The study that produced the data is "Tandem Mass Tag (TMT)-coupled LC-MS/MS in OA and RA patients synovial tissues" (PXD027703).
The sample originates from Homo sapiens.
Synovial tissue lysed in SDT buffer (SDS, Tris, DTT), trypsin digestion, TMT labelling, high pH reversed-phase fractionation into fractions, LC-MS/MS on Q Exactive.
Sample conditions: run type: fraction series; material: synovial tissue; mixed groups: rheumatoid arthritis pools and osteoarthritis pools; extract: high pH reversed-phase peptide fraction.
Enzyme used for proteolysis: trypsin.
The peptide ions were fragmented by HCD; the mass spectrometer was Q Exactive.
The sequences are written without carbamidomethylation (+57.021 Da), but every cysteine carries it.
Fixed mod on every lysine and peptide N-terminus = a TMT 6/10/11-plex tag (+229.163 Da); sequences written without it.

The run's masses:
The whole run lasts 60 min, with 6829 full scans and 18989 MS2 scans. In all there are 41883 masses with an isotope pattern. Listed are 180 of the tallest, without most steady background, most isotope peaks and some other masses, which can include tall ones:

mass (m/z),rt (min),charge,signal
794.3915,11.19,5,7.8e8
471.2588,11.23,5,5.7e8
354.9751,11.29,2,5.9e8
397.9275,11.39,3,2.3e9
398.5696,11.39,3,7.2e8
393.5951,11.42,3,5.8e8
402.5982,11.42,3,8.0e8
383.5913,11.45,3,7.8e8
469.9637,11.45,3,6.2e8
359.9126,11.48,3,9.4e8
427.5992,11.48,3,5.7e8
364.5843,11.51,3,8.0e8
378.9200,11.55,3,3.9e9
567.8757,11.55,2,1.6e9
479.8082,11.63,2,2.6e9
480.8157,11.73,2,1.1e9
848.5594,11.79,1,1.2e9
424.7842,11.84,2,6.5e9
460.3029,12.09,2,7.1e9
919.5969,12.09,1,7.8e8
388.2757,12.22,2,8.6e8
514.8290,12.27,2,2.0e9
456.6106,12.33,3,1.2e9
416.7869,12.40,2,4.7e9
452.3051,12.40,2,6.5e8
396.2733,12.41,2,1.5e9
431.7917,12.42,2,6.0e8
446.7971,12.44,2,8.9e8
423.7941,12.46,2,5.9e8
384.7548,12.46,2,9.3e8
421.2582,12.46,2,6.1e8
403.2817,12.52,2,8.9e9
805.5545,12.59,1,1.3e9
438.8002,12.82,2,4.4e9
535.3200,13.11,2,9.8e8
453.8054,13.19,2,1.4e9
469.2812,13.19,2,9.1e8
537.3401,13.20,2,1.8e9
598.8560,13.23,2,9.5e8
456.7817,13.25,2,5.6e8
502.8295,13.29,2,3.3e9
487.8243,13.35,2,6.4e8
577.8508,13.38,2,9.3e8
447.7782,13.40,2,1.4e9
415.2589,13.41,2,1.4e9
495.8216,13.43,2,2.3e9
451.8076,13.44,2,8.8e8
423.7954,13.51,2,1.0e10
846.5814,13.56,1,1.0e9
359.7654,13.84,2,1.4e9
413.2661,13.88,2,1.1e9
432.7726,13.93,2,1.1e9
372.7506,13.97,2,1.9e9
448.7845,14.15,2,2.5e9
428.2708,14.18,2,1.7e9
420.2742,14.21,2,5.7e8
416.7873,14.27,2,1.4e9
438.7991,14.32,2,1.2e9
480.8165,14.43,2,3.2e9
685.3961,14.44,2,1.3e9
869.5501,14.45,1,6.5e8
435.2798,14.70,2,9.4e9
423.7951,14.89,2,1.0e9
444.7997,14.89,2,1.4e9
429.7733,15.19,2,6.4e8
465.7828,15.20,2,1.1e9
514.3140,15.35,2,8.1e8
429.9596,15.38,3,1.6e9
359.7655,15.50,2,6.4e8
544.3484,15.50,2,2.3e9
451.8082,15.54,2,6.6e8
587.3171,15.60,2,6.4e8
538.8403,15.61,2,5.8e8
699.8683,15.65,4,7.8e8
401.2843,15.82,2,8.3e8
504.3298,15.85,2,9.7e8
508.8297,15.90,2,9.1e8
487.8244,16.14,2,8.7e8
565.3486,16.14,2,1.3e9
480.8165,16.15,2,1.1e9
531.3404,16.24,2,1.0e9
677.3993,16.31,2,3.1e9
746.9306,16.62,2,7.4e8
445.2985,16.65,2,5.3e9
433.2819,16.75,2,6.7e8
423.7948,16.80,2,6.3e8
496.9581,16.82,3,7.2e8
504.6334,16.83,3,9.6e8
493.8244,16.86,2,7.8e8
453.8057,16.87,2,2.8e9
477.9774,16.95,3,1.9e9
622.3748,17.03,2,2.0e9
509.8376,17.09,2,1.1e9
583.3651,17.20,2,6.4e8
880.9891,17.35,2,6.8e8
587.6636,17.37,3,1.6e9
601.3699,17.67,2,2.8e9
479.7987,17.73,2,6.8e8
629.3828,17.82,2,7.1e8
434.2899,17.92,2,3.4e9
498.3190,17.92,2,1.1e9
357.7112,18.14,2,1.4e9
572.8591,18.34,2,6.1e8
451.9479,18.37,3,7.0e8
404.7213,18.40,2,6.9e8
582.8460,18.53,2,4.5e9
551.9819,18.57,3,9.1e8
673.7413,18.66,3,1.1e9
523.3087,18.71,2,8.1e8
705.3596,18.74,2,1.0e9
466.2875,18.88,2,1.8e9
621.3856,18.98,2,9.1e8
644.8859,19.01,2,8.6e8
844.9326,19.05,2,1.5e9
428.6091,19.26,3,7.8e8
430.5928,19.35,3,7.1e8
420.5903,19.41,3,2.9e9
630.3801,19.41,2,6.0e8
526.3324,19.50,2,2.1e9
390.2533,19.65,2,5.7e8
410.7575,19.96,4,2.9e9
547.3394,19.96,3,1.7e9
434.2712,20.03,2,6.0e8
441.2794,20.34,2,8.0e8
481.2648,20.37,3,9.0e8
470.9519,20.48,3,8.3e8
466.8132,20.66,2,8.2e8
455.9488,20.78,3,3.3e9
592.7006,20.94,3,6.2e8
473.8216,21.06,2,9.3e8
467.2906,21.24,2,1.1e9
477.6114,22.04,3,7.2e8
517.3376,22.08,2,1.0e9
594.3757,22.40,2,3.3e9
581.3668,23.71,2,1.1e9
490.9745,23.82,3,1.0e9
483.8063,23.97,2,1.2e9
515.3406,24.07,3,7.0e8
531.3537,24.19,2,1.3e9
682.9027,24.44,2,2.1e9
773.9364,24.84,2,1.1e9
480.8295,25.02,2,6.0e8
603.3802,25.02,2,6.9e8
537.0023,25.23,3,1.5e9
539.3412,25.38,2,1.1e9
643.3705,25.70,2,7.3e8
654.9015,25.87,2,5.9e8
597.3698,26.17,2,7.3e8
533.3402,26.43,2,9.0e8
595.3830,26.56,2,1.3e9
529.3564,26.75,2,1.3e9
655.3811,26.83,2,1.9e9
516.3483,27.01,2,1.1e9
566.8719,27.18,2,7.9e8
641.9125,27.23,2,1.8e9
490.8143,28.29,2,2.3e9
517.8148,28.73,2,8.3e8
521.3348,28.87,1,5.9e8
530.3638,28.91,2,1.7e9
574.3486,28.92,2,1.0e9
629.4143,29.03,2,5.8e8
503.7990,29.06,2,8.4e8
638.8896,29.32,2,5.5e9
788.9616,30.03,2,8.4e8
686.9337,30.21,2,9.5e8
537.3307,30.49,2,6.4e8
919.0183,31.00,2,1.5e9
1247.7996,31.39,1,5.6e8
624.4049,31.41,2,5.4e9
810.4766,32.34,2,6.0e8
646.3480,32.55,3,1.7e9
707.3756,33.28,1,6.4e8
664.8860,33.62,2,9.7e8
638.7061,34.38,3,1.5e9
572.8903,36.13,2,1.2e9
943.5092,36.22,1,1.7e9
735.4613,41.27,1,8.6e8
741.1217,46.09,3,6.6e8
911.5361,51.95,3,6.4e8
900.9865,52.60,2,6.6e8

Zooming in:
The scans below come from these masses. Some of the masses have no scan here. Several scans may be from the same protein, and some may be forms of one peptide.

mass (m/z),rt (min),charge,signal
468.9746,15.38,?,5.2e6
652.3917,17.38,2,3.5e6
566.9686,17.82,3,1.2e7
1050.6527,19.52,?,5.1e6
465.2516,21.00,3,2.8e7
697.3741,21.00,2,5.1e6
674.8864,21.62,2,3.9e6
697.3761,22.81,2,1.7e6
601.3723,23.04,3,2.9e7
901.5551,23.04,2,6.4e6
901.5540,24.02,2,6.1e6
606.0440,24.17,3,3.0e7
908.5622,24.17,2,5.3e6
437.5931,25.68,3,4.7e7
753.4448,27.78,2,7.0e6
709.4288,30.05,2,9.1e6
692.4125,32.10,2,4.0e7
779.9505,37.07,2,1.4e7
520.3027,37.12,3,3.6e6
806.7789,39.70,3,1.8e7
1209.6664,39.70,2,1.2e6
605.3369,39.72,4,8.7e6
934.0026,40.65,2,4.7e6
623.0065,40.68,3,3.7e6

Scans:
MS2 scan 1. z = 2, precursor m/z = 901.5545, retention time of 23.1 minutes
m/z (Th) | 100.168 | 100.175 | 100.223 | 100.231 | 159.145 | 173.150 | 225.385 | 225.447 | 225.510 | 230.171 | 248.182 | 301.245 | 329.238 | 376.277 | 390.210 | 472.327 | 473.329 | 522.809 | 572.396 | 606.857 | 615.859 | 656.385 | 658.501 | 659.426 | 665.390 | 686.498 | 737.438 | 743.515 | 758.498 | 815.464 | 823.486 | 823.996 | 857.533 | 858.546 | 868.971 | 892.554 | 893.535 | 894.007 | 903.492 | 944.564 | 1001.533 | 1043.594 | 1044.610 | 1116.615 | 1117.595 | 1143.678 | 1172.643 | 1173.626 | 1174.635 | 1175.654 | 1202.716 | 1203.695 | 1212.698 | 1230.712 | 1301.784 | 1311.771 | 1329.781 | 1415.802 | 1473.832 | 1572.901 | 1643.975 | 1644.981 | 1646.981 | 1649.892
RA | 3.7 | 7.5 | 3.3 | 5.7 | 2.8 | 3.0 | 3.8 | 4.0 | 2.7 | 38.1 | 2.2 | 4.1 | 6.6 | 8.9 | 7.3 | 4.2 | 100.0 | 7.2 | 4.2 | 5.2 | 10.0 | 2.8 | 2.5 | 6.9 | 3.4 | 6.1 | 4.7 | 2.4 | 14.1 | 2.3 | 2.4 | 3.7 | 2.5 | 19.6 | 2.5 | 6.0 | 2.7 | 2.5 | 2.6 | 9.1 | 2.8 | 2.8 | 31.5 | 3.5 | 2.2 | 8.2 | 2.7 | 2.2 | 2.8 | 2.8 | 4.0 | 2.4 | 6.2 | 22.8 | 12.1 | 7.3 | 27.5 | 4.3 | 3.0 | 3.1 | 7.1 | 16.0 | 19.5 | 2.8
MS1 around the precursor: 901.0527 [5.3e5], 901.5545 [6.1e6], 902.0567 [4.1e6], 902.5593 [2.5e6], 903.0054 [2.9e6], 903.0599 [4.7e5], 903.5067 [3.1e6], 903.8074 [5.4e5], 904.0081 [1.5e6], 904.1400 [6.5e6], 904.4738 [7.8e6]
Ions assigned: 376.277 [y1], 473.329 [y2], 572.396 [y3], 659.426 [y4], 758.498 [y5], 944.564 [y7], 1116.615 [y9], 737.438 [y10++], 329.238 [b1], 686.498 [b2], 743.515 [b3], 858.546 [b4], 1044.610 [b6], 522.809 [b6++], 1143.678 [b7], 1230.712 [b8], 615.859 [b8++], 1329.781 [b9], 665.390 [b9++], 1212.698 [b8-H2O], 606.857 [b8-H2O++], 1311.771 [b9-H2O], 656.385 [b9-H2O++], 301.245 [a1], 658.501 [a2], 1202.716 [a8], 1301.784 [a9], 892.554 [parent-H2O++], 230.171 [intact tag]
Best candidate: VKGDADVSVPK
Confidence: 99%
Close rivals: none close
Source protein: Neuroblast differentiation-associated protein AHNAK (AHNAK, Q09666)

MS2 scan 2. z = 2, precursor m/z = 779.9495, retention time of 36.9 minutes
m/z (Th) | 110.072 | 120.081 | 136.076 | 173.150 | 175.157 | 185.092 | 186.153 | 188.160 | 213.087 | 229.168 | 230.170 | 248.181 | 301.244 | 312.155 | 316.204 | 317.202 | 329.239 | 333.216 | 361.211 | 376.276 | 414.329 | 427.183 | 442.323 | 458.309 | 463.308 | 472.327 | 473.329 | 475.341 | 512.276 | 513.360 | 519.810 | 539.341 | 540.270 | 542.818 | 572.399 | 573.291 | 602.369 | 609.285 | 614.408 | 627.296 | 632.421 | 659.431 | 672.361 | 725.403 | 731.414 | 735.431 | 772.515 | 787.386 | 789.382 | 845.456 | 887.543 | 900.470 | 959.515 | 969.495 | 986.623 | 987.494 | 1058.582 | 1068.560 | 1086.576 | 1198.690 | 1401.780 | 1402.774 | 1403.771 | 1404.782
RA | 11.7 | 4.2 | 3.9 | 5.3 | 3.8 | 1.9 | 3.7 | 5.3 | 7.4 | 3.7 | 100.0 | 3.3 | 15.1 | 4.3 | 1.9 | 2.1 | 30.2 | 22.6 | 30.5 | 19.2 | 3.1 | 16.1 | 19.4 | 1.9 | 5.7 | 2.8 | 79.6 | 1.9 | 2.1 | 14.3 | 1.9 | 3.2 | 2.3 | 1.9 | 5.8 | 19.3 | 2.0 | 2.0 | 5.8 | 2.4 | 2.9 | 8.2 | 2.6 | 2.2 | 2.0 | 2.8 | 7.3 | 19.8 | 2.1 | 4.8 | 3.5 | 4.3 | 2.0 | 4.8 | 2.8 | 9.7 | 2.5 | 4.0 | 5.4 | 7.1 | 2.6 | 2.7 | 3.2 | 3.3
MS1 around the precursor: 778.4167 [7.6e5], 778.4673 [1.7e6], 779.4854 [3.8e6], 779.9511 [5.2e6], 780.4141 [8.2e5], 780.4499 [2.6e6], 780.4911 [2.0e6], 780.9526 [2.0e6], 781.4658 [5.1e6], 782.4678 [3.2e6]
Ions assigned: 376.276 [y1], 473.329 [y2], 572.399 [y3], 659.431 [y4], 772.515 [y5], 887.543 [y6], 1198.690 [y9], 361.211 [b1], 573.291 [b3], 672.361 [b4], 787.386 [b5], 900.470 [b6], 987.494 [b7], 1086.576 [b8], 969.495 [b7-H2O], 1068.560 [b8-H2O], 333.216 [a1], 959.515 [a7], 1058.582 [a8], 185.092 [int(PD-CO)], 213.087 [int(PD)], 312.155 [int(PDV)], 427.183 [int(PDVD)], 540.270 [int(PDVDI)], 627.296 [int(PDVDIS)], 230.170 [intact tag]
Best candidate: MPDVDISVPK
Confidence: 99%
Close rivals: none close
Source protein: Neuroblast differentiation-associated protein AHNAK (AHNAK, Q09666)

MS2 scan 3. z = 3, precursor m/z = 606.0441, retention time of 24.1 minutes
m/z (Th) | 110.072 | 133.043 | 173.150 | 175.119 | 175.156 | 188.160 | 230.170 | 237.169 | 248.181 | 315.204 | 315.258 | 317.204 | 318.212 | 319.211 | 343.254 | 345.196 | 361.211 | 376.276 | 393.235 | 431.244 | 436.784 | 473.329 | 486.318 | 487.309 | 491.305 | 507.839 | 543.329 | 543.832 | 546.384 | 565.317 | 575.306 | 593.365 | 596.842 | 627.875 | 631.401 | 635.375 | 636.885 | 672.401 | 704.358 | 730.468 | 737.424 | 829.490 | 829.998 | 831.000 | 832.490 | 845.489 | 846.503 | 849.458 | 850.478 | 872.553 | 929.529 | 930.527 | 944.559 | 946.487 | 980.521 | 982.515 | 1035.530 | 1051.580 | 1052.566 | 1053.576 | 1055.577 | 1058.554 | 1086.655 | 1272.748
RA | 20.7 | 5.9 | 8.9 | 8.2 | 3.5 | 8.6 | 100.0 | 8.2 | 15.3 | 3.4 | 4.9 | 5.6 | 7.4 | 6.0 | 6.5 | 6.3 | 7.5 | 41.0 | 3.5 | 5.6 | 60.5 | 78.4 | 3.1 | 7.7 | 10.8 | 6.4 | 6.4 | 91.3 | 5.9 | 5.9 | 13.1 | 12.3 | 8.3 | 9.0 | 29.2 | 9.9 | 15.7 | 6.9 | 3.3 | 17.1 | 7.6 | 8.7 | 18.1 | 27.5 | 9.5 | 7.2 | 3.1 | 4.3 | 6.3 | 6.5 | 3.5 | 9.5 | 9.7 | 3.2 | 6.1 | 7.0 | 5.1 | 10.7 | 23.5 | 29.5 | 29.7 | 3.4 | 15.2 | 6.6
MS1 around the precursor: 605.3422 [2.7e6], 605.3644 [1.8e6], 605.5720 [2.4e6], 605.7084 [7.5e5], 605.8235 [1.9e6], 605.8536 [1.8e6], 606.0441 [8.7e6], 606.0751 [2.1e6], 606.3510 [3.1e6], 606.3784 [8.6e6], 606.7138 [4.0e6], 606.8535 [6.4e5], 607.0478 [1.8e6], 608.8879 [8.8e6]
Ions assigned: 376.276 [y1], 473.329 [y2], 237.169 [y2++], 631.401 [y4], 730.468 [y5], 845.489 [y6], 944.559 [y7], 343.254 [b1], 872.553 [b4], 436.784 [b4++], 486.318 [b5++], 1086.655 [b6], 543.832 [b6++], 593.365 [b7++], 1272.748 [b8], 636.885 [b8++], 672.401 [b9++], 627.875 [b8-H2O++], 315.258 [a1], 230.170 [intact tag]
Best candidate: IKGDVDVSAPK
Confidence: 98%
Close rivals: none close
Source protein: Neuroblast differentiation-associated protein AHNAK (AHNAK, Q09666)

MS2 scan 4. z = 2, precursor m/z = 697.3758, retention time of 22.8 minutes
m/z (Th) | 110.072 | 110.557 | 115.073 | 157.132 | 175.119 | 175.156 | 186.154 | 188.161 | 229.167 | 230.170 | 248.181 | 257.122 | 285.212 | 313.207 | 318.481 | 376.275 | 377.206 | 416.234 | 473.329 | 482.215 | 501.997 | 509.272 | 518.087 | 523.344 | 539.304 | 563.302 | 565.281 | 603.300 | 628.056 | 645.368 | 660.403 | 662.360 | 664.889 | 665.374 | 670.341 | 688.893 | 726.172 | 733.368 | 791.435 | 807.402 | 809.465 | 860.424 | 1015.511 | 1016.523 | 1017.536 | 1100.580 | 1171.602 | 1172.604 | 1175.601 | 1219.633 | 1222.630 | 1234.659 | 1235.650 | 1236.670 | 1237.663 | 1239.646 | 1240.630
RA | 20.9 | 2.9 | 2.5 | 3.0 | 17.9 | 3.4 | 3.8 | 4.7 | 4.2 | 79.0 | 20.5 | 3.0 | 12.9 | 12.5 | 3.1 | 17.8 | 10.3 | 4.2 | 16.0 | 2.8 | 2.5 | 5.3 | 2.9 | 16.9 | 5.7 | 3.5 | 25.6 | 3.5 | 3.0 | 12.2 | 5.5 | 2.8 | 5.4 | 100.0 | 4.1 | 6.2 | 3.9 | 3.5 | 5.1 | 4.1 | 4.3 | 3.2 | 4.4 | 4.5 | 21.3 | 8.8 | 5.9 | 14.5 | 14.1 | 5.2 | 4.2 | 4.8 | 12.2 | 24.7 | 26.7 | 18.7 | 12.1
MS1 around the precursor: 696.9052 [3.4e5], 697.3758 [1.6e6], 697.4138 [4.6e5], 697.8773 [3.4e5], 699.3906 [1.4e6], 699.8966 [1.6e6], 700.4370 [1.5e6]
Ions assigned: 376.275 [y1], 523.344 [y2], 660.403 [y3], 791.435 [y4], 1017.536 [y6], 509.272 [y6++], 377.206 [b1], 603.300 [b3], 539.304 [b3-CH4SO], 670.341 [b4-CH4SO], 807.402 [b5-CH4SO], 665.374 [parent-CH4SO++], 110.072 [immonium H], 230.170 [intact tag]
Best candidate: M(+15.99)PEMHFK
Confidence: 98%
Close rivals: none close
Source protein: Neuroblast differentiation-associated protein AHNAK (AHNAK, Q09666)

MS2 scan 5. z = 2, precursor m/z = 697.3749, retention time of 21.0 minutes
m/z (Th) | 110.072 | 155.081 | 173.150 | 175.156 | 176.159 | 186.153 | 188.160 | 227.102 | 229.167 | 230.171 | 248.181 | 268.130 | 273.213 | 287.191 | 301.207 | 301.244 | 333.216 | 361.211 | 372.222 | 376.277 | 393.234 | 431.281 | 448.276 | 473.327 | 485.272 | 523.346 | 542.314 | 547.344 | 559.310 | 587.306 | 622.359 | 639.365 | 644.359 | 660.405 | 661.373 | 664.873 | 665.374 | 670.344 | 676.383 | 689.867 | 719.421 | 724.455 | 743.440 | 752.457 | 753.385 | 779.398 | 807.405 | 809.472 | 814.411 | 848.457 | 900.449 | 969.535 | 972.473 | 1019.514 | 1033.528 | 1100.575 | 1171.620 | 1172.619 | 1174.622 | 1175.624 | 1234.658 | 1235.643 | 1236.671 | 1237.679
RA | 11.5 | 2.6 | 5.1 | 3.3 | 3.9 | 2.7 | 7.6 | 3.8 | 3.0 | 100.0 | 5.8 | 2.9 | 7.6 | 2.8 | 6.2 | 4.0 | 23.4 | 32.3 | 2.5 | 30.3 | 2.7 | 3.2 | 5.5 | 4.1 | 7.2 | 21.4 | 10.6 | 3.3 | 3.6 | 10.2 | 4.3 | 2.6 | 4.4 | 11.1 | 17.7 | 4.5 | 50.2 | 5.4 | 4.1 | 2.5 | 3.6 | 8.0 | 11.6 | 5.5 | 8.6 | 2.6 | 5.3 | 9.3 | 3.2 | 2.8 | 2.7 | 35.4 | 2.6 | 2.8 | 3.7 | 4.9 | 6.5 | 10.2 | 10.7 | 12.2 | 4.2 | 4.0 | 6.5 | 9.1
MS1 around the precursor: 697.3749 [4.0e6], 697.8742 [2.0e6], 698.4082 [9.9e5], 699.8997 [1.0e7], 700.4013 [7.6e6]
The same precursor as scan 4, but 2 min earlier. A modification may sit on another residue here, which would move the fragments between the two sites. The peaks in common include that scan's y1, y2 and y3.
Ions assigned: 376.277 [y1], 523.346 [y2], 660.405 [y3], 1033.528 [y6], 361.211 [b1], 587.306 [b3], 743.440 [y4-CH4SO], 969.535 [y6-CH4SO], 670.344 [b4-CH4SO], 807.405 [b5-CH4SO], 333.216 [a1], 559.310 [a3], 665.374 [parent-CH4SO++], 110.072 [immonium H], 230.171 [intact tag]
Best candidate: MPEM(+15.99)HFK
Confidence: 98%
Close rivals: none close
Source protein: Neuroblast differentiation-associated protein AHNAK (AHNAK, Q09666)

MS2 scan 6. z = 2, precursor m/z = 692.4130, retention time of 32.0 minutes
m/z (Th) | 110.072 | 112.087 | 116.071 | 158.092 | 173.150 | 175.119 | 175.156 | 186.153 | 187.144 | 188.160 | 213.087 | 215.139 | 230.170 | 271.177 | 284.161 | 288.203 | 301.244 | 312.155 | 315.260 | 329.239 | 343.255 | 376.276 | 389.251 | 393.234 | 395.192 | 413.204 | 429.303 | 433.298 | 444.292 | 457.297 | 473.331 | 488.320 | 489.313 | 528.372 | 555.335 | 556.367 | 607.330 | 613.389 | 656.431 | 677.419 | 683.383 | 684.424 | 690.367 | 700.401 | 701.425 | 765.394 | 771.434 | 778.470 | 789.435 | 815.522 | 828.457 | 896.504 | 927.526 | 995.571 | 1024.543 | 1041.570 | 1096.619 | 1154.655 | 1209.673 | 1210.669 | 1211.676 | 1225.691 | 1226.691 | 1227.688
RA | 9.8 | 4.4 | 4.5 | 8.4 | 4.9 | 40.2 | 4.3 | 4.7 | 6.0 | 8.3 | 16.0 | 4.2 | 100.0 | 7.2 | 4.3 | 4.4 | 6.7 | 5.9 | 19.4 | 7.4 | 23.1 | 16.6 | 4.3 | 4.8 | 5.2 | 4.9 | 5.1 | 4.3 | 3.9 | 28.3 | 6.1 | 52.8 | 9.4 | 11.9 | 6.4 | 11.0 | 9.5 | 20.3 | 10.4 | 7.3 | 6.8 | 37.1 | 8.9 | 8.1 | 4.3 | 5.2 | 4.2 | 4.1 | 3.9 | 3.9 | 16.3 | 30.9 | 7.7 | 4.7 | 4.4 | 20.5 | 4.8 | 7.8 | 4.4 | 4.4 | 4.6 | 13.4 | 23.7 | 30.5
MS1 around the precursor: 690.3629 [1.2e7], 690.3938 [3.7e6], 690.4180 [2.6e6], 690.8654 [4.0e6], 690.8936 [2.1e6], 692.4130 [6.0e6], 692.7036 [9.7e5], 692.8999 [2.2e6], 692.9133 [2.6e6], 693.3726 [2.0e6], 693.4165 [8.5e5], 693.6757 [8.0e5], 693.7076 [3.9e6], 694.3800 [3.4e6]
Ions assigned: 175.119 [y1], 288.203 [y2], 389.251 [y3], 488.320 [y4], 700.401 [y6], 771.434 [y7], 828.457 [y8], 927.526 [y9], 1041.570 [y10], 343.255 [b1], 457.297 [b2], 556.367 [b3], 613.389 [b4], 684.424 [b5], 896.504 [b7], 995.571 [b8], 1096.619 [b9], 158.092 [y1-NH3], 271.177 [y2-NH3], 1024.543 [y10-NH3], 315.260 [a1], 429.303 [a2], 528.372 [a3], 656.431 [a5], 187.144 [int(TL-CO)], 213.087 [int(PD)], 215.139 [int(TL)], 312.155 [int(PDV)], 413.204 [int(PDVT)], 112.087 [immonium R-NH3], 230.170 [intact tag]
Best candidate: LNVGAPDVTLR
Confidence: 99%
Close rivals: none close
Source protein: Neuroblast differentiation-associated protein AHNAK (AHNAK, Q09666)

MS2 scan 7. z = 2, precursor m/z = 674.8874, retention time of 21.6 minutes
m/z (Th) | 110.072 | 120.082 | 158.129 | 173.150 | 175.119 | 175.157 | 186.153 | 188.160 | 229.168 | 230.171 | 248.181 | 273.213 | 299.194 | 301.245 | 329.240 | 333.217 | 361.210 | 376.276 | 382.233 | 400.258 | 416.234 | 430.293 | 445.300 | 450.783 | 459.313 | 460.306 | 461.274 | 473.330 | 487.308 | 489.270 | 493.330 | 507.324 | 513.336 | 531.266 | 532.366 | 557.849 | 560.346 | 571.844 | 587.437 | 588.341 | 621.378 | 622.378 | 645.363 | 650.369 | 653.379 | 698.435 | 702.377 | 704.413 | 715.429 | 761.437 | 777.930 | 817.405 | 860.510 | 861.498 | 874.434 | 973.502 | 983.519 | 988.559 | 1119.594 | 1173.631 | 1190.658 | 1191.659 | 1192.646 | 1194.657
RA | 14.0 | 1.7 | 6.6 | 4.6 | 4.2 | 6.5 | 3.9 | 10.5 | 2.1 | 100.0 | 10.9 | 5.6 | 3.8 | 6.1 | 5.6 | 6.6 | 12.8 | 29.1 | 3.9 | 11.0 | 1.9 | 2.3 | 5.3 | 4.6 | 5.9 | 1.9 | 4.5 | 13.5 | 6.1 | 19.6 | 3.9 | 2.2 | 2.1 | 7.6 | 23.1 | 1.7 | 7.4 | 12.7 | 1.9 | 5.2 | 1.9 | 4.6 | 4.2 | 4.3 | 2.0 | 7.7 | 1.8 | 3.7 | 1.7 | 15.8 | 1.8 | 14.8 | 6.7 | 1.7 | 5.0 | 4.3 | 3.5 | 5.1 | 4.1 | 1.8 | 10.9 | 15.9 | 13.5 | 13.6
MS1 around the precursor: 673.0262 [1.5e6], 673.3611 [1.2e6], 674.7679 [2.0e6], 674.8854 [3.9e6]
Ions assigned: 376.276 [y1], 532.366 [y3], 704.413 [y5], 761.437 [y6], 860.510 [y7], 988.559 [y8], 361.210 [b1], 489.270 [b2], 588.341 [b3], 645.363 [b4], 702.377 [b5], 817.405 [b6], 874.434 [b7], 973.502 [b8], 333.217 [a1], 461.274 [a2], 560.346 [a3], 230.171 [intact tag]
Best candidate: MQVGGDGVK
Confidence: 99%
Close rivals: none close
Source protein: Neuroblast differentiation-associated protein AHNAK (AHNAK, Q09666)

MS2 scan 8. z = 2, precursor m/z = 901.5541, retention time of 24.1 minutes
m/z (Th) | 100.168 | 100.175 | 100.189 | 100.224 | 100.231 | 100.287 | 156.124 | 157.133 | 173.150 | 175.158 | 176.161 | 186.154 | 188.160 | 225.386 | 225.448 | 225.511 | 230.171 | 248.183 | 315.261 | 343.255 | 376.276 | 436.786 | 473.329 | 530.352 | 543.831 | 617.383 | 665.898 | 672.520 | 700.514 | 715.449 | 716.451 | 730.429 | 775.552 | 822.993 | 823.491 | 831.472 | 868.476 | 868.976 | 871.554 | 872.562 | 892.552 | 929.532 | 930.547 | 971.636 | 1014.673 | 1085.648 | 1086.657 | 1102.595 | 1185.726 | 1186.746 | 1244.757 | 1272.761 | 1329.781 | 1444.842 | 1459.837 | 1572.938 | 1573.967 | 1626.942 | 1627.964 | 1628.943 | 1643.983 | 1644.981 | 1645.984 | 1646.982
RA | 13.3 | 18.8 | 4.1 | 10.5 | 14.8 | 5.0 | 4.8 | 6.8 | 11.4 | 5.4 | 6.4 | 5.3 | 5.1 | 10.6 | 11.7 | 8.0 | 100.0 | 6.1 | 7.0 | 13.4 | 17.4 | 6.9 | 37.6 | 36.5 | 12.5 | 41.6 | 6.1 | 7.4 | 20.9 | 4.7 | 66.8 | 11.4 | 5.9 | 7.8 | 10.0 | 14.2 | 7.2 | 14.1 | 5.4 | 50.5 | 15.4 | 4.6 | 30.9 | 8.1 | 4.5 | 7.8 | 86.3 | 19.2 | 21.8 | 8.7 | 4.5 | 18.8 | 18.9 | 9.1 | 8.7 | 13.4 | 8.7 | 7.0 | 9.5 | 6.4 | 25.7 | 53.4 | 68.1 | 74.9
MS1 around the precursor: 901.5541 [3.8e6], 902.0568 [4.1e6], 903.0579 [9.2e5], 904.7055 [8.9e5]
Ions assigned: 376.276 [y1], 473.329 [y2], 530.352 [y3], 617.383 [y4], 716.451 [y5], 831.472 [y6], 930.547 [y7], 1102.595 [y9], 730.429 [y10++], 343.255 [b1], 700.514 [b2], 872.562 [b4], 971.636 [b5], 1086.657 [b6], 543.831 [b6++], 1185.726 [b7], 1272.761 [b8], 1329.781 [b9], 315.261 [a1], 672.520 [a2], 1244.757 [a8], 892.552 [parent-H2O++], 230.171 [intact tag]
Best candidate: LKGDVDVSGPK
Confidence: 99%
Close rivals: none close
Source protein: Neuroblast differentiation-associated protein AHNAK (AHNAK, Q09666)

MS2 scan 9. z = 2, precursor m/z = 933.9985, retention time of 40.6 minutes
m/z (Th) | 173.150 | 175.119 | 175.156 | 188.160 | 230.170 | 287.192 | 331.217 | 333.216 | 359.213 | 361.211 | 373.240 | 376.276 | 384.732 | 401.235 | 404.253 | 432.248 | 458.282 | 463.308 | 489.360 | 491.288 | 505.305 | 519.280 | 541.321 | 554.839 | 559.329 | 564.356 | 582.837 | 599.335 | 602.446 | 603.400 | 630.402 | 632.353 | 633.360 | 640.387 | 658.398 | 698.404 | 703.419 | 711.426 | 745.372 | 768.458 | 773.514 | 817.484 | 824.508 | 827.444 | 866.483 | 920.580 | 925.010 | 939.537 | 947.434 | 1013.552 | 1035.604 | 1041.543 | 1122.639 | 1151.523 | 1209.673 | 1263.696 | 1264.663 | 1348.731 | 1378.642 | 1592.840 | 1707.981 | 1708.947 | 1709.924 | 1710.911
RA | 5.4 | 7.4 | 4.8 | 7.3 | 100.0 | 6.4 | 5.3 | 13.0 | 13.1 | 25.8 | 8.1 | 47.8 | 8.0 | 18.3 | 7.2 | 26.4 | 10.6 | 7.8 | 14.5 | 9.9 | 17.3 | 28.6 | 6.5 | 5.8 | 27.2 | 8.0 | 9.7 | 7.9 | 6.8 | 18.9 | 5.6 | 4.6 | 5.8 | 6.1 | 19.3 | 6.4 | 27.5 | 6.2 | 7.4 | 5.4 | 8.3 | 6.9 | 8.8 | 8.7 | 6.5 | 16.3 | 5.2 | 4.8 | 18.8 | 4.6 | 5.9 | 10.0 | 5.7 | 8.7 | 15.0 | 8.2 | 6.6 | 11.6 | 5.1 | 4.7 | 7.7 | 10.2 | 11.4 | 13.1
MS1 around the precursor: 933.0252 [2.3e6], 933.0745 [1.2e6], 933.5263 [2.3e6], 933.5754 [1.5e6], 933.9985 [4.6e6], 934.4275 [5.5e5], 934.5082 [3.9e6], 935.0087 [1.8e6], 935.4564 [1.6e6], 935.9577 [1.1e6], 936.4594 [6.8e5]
Ions assigned: 376.276 [y1], 489.360 [y2], 603.400 [y3], 773.514 [y5], 920.580 [y6], 1035.604 [y7], 1122.639 [y8], 1348.731 [y10], 361.211 [b1], 432.248 [b2], 519.280 [b3], 745.372 [b5], 947.434 [b7], 1151.523 [b9], 1378.642 [b11], 333.216 [a1], 404.253 [a2], 491.288 [a3], 230.170 [intact tag]
Best candidate: MASPESDFGINLK
Confidence: 90%
Close rivals: none close
Source protein: Neuroblast differentiation-associated protein AHNAK (AHNAK, Q09666)

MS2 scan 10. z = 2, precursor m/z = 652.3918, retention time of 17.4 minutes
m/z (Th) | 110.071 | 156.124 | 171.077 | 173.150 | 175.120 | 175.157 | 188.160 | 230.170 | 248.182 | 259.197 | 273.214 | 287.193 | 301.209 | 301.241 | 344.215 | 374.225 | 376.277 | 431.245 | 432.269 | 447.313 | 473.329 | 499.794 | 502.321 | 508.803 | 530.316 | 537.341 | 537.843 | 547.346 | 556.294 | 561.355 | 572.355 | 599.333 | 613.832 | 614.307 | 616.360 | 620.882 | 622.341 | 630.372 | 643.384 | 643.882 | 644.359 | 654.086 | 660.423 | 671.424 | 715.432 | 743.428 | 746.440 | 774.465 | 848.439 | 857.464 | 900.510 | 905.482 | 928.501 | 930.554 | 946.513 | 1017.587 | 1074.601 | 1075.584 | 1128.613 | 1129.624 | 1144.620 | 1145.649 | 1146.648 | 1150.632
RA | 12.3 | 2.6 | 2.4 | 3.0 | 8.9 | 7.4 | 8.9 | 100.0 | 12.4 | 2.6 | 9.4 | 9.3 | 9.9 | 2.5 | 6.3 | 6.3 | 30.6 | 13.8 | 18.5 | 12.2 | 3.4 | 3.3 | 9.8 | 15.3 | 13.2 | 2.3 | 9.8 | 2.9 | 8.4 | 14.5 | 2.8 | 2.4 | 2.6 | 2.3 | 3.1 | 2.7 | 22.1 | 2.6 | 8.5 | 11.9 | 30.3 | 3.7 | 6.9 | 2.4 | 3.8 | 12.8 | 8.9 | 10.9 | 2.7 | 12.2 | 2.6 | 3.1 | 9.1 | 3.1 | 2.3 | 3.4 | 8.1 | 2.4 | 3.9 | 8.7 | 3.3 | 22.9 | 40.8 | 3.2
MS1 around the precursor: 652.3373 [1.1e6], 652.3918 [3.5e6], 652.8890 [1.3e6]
Ions assigned: 376.277 [y1], 447.313 [y2], 561.355 [y3], 660.423 [y4], 774.465 [y5], 930.554 [y7], 1017.587 [y8], 287.193 [b1], 374.225 [b2], 431.245 [b3], 530.316 [b4], 644.359 [b5], 743.428 [b6], 857.464 [b7], 928.501 [b8], 259.197 [a1], 502.321 [a4], 616.360 [a5], 715.432 [a6], 900.510 [a8], 643.384 [parent-H2O++], 643.882 [parent-NH3++], 230.170 [intact tag]
Best candidate: GSGVNVNAK
Confidence: 99%
Close rivals: none close
Source protein: Neuroblast differentiation-associated protein AHNAK (AHNAK, Q09666)

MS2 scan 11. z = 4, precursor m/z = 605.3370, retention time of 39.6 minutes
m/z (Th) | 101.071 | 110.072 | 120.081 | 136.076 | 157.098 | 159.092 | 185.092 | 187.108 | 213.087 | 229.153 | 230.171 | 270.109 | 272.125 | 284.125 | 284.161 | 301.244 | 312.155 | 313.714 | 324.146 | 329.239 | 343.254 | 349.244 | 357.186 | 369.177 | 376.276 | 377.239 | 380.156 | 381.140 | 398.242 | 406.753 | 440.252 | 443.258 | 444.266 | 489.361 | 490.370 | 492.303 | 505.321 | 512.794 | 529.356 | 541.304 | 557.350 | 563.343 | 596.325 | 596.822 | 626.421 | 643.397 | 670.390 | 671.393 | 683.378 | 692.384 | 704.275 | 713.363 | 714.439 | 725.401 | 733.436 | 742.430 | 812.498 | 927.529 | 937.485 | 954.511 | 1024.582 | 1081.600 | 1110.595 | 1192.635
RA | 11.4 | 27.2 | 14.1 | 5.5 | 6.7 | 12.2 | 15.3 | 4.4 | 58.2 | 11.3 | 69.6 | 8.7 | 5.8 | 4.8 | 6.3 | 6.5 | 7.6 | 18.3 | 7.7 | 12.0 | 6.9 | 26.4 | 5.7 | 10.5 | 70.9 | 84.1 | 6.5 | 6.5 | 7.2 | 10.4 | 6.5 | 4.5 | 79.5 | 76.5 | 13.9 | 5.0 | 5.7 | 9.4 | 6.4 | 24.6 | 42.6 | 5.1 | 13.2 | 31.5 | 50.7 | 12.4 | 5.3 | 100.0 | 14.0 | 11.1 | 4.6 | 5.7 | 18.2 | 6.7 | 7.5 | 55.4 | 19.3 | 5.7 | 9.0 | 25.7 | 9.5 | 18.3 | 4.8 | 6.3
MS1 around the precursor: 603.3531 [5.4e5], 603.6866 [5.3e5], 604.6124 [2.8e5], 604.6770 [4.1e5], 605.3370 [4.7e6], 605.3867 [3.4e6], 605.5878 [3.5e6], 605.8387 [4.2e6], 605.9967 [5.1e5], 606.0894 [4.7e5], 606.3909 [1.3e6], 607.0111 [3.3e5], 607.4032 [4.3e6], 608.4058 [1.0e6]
Ions assigned: 376.276 [y1], 489.361 [y2], 626.421 [y3], 313.714 [y3++], 812.498 [y4], 406.753 [y4++], 927.529 [y5], 1024.582 [y6], 512.794 [y6++], 1081.600 [y7], 541.304 [y7++], 683.378 [y10++], 329.239 [b1], 444.266 [b2], 557.350 [b3], 671.393 [b4], 742.430 [b5], 954.511 [b7], 1110.595 [b9], 398.242 [y4-NH3++], 596.325 [y8-H2O++], 596.822 [y8-NH3++], 725.401 [b5-NH3], 937.485 [b7-NH3], 1192.635 [b10-NH3], 301.244 [a1], 529.356 [a3], 643.397 [a4], 714.439 [a5], 157.098 [int(VG)], 185.092 [int(PD-CO)], 213.087 [int(PD)], 270.109 [int(GPD)], 272.125 [int(DVG)], 284.125 [int(APD)], 312.155 [int(PDV)], 324.146 [int(WH)], 369.177 [int(PDVG)], 101.071 [immonium Q], 110.072 [immonium H], 159.092 [immonium W], 230.171 [intact tag]
Best candidate: VDINAPDVGVQGPDWHLK
Confidence: 99%
Close rivals: none close
Source protein: Neuroblast differentiation-associated protein AHNAK (AHNAK, Q09666)

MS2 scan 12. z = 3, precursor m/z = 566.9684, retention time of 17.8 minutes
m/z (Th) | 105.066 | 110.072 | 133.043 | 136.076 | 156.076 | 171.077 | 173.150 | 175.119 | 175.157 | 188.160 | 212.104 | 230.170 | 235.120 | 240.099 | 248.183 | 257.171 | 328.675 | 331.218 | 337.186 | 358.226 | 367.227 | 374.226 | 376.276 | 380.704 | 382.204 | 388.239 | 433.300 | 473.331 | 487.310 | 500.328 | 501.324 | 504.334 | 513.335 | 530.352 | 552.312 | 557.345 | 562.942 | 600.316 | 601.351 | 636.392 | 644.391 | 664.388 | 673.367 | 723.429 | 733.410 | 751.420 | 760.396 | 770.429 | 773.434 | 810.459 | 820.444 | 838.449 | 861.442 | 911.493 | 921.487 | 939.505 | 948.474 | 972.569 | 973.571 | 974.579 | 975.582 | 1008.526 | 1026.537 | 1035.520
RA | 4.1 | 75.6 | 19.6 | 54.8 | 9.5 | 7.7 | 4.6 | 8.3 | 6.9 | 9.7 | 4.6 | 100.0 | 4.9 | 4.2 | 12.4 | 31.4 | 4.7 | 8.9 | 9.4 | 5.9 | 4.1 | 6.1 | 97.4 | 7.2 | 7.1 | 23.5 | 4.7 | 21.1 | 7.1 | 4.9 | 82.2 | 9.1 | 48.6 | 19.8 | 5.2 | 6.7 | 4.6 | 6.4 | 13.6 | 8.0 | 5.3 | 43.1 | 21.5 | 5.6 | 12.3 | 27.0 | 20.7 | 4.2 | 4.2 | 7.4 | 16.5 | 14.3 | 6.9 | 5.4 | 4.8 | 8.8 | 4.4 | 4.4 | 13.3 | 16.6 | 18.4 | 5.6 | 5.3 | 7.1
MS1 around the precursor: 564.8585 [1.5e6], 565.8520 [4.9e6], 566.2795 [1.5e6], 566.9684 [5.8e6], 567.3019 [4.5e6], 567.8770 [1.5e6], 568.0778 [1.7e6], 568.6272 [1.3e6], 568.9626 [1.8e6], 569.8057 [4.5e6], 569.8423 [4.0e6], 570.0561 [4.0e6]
Ions assigned: 376.276 [y1], 513.335 [y2], 257.171 [y2++], 673.367 [y3], 337.186 [y3++], 760.396 [y4], 380.704 [y4++], 861.442 [y5], 948.474 [y6], 1035.520 [y7], 331.218 [b1], 388.239 [b2], 501.324 [b3], 664.388 [b4], 751.420 [b5], 838.449 [b6], 939.505 [b7], 1026.537 [b8], 328.675 [y3-NH3++], 733.410 [b5-H2O], 820.444 [b6-H2O], 921.487 [b7-H2O], 1008.526 [b8-H2O], 473.331 [a3], 636.392 [a4], 723.429 [a5], 810.459 [a6], 110.072 [immonium H], 133.043 [immonium C(cam)], 136.076 [immonium Y], 230.170 [intact tag]
Best candidate: TGIYSSTSCHK
Confidence: 99%
Close rivals: none close
Source protein: Pro-cathepsin H (CTSH, P09668)
Likely co-fragmented peptide: GSLNPGK/2 at m/z 565.85, with 374.226 [b2], 433.300 [y2], 487.310 [b3], 530.352 [y3], 601.351 [b4], 644.391 [y4]

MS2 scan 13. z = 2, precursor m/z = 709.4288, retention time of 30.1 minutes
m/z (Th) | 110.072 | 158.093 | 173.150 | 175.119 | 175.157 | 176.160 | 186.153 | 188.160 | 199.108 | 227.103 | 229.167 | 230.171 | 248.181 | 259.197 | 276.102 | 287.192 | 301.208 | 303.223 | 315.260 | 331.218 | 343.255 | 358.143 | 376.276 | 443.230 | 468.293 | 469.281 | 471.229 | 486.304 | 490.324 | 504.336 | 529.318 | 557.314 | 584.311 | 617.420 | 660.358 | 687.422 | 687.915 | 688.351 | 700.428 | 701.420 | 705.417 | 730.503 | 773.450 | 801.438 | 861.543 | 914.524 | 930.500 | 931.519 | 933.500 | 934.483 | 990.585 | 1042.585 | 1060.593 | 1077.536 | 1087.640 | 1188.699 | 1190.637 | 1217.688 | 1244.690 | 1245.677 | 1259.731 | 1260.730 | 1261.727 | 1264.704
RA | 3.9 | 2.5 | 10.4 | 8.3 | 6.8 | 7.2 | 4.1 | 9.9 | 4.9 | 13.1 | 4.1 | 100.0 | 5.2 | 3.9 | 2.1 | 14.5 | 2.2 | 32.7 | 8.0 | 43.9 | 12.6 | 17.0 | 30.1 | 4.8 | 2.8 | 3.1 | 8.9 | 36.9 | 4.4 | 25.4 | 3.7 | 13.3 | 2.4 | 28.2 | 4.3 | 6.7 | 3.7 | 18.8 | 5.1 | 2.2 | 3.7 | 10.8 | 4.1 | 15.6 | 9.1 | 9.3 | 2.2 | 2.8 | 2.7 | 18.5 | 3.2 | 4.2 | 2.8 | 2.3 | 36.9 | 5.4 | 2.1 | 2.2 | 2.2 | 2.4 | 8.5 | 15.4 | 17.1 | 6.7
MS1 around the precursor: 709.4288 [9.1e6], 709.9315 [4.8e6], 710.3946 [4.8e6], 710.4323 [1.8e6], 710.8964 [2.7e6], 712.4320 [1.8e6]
Ions assigned: 376.276 [y1], 504.336 [y2], 617.420 [y3], 730.503 [y4], 861.543 [y5], 990.585 [y6], 1087.640 [y7], 331.218 [b1], 557.314 [b3], 688.351 [b4], 801.438 [b5], 914.524 [b6], 1042.585 [b7], 303.223 [a1], 529.318 [a3], 660.358 [a4], 700.428 [parent-H2O++], 199.108 [int(PE-CO)], 227.103 [int(PE)], 358.143 [int(PEM)], 471.229 [int(PEMI)], 584.311 [int(PEMII)], 230.171 [intact tag]
Best candidate: TPEMIIQK
Confidence: 99%
Close rivals: none close
Source protein: Neuroblast differentiation-associated protein AHNAK (AHNAK, Q09666)

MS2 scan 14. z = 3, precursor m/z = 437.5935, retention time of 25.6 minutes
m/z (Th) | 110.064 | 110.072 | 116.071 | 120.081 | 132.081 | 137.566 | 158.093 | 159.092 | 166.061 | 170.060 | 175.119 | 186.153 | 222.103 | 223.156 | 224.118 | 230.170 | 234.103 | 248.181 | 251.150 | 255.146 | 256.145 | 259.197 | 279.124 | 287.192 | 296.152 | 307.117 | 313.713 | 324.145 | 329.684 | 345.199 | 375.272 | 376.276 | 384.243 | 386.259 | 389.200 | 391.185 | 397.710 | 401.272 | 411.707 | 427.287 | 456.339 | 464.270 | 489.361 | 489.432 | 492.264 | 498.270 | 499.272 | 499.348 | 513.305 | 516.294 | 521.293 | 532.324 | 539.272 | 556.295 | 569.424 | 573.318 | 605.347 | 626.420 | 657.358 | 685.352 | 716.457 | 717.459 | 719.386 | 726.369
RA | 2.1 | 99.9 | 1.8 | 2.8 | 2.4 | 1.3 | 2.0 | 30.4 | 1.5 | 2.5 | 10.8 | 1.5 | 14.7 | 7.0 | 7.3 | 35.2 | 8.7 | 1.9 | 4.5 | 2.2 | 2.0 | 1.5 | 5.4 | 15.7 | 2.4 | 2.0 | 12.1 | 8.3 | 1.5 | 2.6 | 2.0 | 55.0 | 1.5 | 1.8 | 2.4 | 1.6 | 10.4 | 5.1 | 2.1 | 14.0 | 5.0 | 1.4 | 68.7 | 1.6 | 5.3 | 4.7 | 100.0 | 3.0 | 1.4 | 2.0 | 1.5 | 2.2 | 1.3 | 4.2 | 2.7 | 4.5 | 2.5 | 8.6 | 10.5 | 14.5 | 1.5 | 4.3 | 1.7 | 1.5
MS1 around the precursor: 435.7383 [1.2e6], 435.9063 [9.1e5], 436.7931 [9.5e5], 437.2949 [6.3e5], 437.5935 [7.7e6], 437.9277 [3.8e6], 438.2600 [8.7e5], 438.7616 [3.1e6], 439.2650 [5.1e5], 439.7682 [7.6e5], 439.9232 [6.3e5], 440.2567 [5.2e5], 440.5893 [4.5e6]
Against scan 11, this peptide measures about 1107.56 Da lighter. Recurring here: scan 11's y1, y2, y3 and y3++.
Ions assigned: 376.276 [y1], 489.361 [y2], 626.420 [y3], 313.713 [y3++], 464.270 [y5++], 287.192 [b1], 384.243 [b2], 499.272 [b3], 685.352 [b4], 411.707 [b5++], 259.197 [a1], 657.358 [a4], 223.156 [int(HL-CO)], 251.150 [int(HL)], 296.152 [int(WH-CO)], 324.145 [int(WH)], 110.072 [immonium H], 159.092 [immonium W], 230.170 [intact tag]
Best candidate: GPDWHLK
Confidence: 99%
Close rivals: none close
Source protein: Neuroblast differentiation-associated protein AHNAK (AHNAK, Q09666)

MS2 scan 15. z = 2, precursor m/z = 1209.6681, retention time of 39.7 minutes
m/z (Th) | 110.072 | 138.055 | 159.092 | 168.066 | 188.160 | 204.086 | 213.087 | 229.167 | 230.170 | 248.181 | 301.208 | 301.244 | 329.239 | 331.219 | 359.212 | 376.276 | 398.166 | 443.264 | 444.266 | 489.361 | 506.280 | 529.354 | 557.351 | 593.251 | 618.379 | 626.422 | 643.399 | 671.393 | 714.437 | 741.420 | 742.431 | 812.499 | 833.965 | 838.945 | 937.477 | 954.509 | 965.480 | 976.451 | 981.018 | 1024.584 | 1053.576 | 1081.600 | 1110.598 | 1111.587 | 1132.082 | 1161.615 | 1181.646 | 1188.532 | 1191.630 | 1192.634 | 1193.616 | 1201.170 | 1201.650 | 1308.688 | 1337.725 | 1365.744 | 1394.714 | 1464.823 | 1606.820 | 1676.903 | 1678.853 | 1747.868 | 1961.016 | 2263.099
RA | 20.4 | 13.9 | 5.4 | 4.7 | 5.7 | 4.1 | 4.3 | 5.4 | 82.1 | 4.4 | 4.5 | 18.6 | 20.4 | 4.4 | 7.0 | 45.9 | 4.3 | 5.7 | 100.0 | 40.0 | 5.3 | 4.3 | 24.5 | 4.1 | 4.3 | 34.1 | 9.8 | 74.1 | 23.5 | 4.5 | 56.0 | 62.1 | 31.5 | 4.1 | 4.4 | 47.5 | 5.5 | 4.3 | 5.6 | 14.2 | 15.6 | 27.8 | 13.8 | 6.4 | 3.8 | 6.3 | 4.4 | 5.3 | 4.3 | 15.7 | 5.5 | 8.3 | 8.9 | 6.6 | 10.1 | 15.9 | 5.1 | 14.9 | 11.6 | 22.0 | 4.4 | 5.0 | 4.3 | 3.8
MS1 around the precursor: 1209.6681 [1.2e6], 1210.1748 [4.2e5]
The same neutral mass as scan 11, in a different charge state and at about the same time. The peaks in common include scan 11's b7, b9, y1, y2, y3, y4, y6 and y7.
Ions assigned: 376.276 [y1], 489.361 [y2], 626.422 [y3], 812.499 [y4], 1024.584 [y6], 1081.600 [y7], 1365.744 [y10], 1464.823 [y11], 1676.903 [y13], 838.945 [y13++], 329.239 [b1], 444.266 [b2], 557.351 [b3], 671.393 [b4], 742.431 [b5], 954.509 [b7], 1053.576 [b8], 1110.598 [b9], 1337.725 [b11], 1606.820 [b14], 965.480 [b16++], 937.477 [b7-NH3], 1192.634 [b10-NH3], 301.244 [a1], 529.354 [a3], 643.399 [a4], 714.437 [a5], 213.087 [int(PD)], 398.166 [int(NAPD)], 110.072 [immonium H], 159.092 [immonium W], 230.170 [intact tag]
Best candidate: VDINAPDVGVQGPDWHLK
Confidence: 99%
Close rivals: none close
Source protein: Neuroblast differentiation-associated protein AHNAK (AHNAK, Q09666)

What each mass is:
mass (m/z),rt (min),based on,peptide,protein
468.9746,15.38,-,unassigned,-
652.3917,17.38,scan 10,GSGVNVNAK,AHNAK
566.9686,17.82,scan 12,TGIYSSTSCHK,CTSH
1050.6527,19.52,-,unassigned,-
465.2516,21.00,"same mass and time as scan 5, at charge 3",MPEM(+15.99)HFK,AHNAK
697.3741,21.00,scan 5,MPEM(+15.99)HFK,AHNAK
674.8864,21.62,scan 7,MQVGGDGVK,AHNAK
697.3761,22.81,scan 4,M(+15.99)PEMHFK,AHNAK
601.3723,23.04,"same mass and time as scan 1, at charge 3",VKGDADVSVPK,AHNAK
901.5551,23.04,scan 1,VKGDADVSVPK,AHNAK
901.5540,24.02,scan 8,LKGDVDVSGPK,AHNAK
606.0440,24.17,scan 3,IKGDVDVSAPK,AHNAK
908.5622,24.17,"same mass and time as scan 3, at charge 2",IKGDVDVSAPK,AHNAK
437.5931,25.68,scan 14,GPDWHLK,AHNAK
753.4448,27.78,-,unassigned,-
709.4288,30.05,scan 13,TPEMIIQK,AHNAK
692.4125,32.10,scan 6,LNVGAPDVTLR,AHNAK
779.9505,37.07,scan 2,MPDVDISVPK,AHNAK
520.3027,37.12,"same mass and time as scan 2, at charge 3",MPDVDISVPK,AHNAK
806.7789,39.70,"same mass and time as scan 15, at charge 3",VDINAPDVGVQGPDWHLK,AHNAK
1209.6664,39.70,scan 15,VDINAPDVGVQGPDWHLK,AHNAK
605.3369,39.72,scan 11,VDINAPDVGVQGPDWHLK,AHNAK
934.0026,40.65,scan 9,MASPESDFGINLK,AHNAK
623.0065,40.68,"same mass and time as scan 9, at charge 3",MASPESDFGINLK,AHNAK

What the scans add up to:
- Scans 1, 2, 3, 4, 5, 6, 7, 8, 9, 10, 11, 13, 14 and 15: 12 peptides of Neuroblast differentiation-associated protein AHNAK (AHNAK, Q09666). These scans cover residues 255-263, 490-497, 742-748, 1185-1191, 1869-1879, 2326-2336, 2620-2637, 3307-3317, 5145-5154, 5338-5346, 5356-5366 and 5550-5562 of its 5890 residues.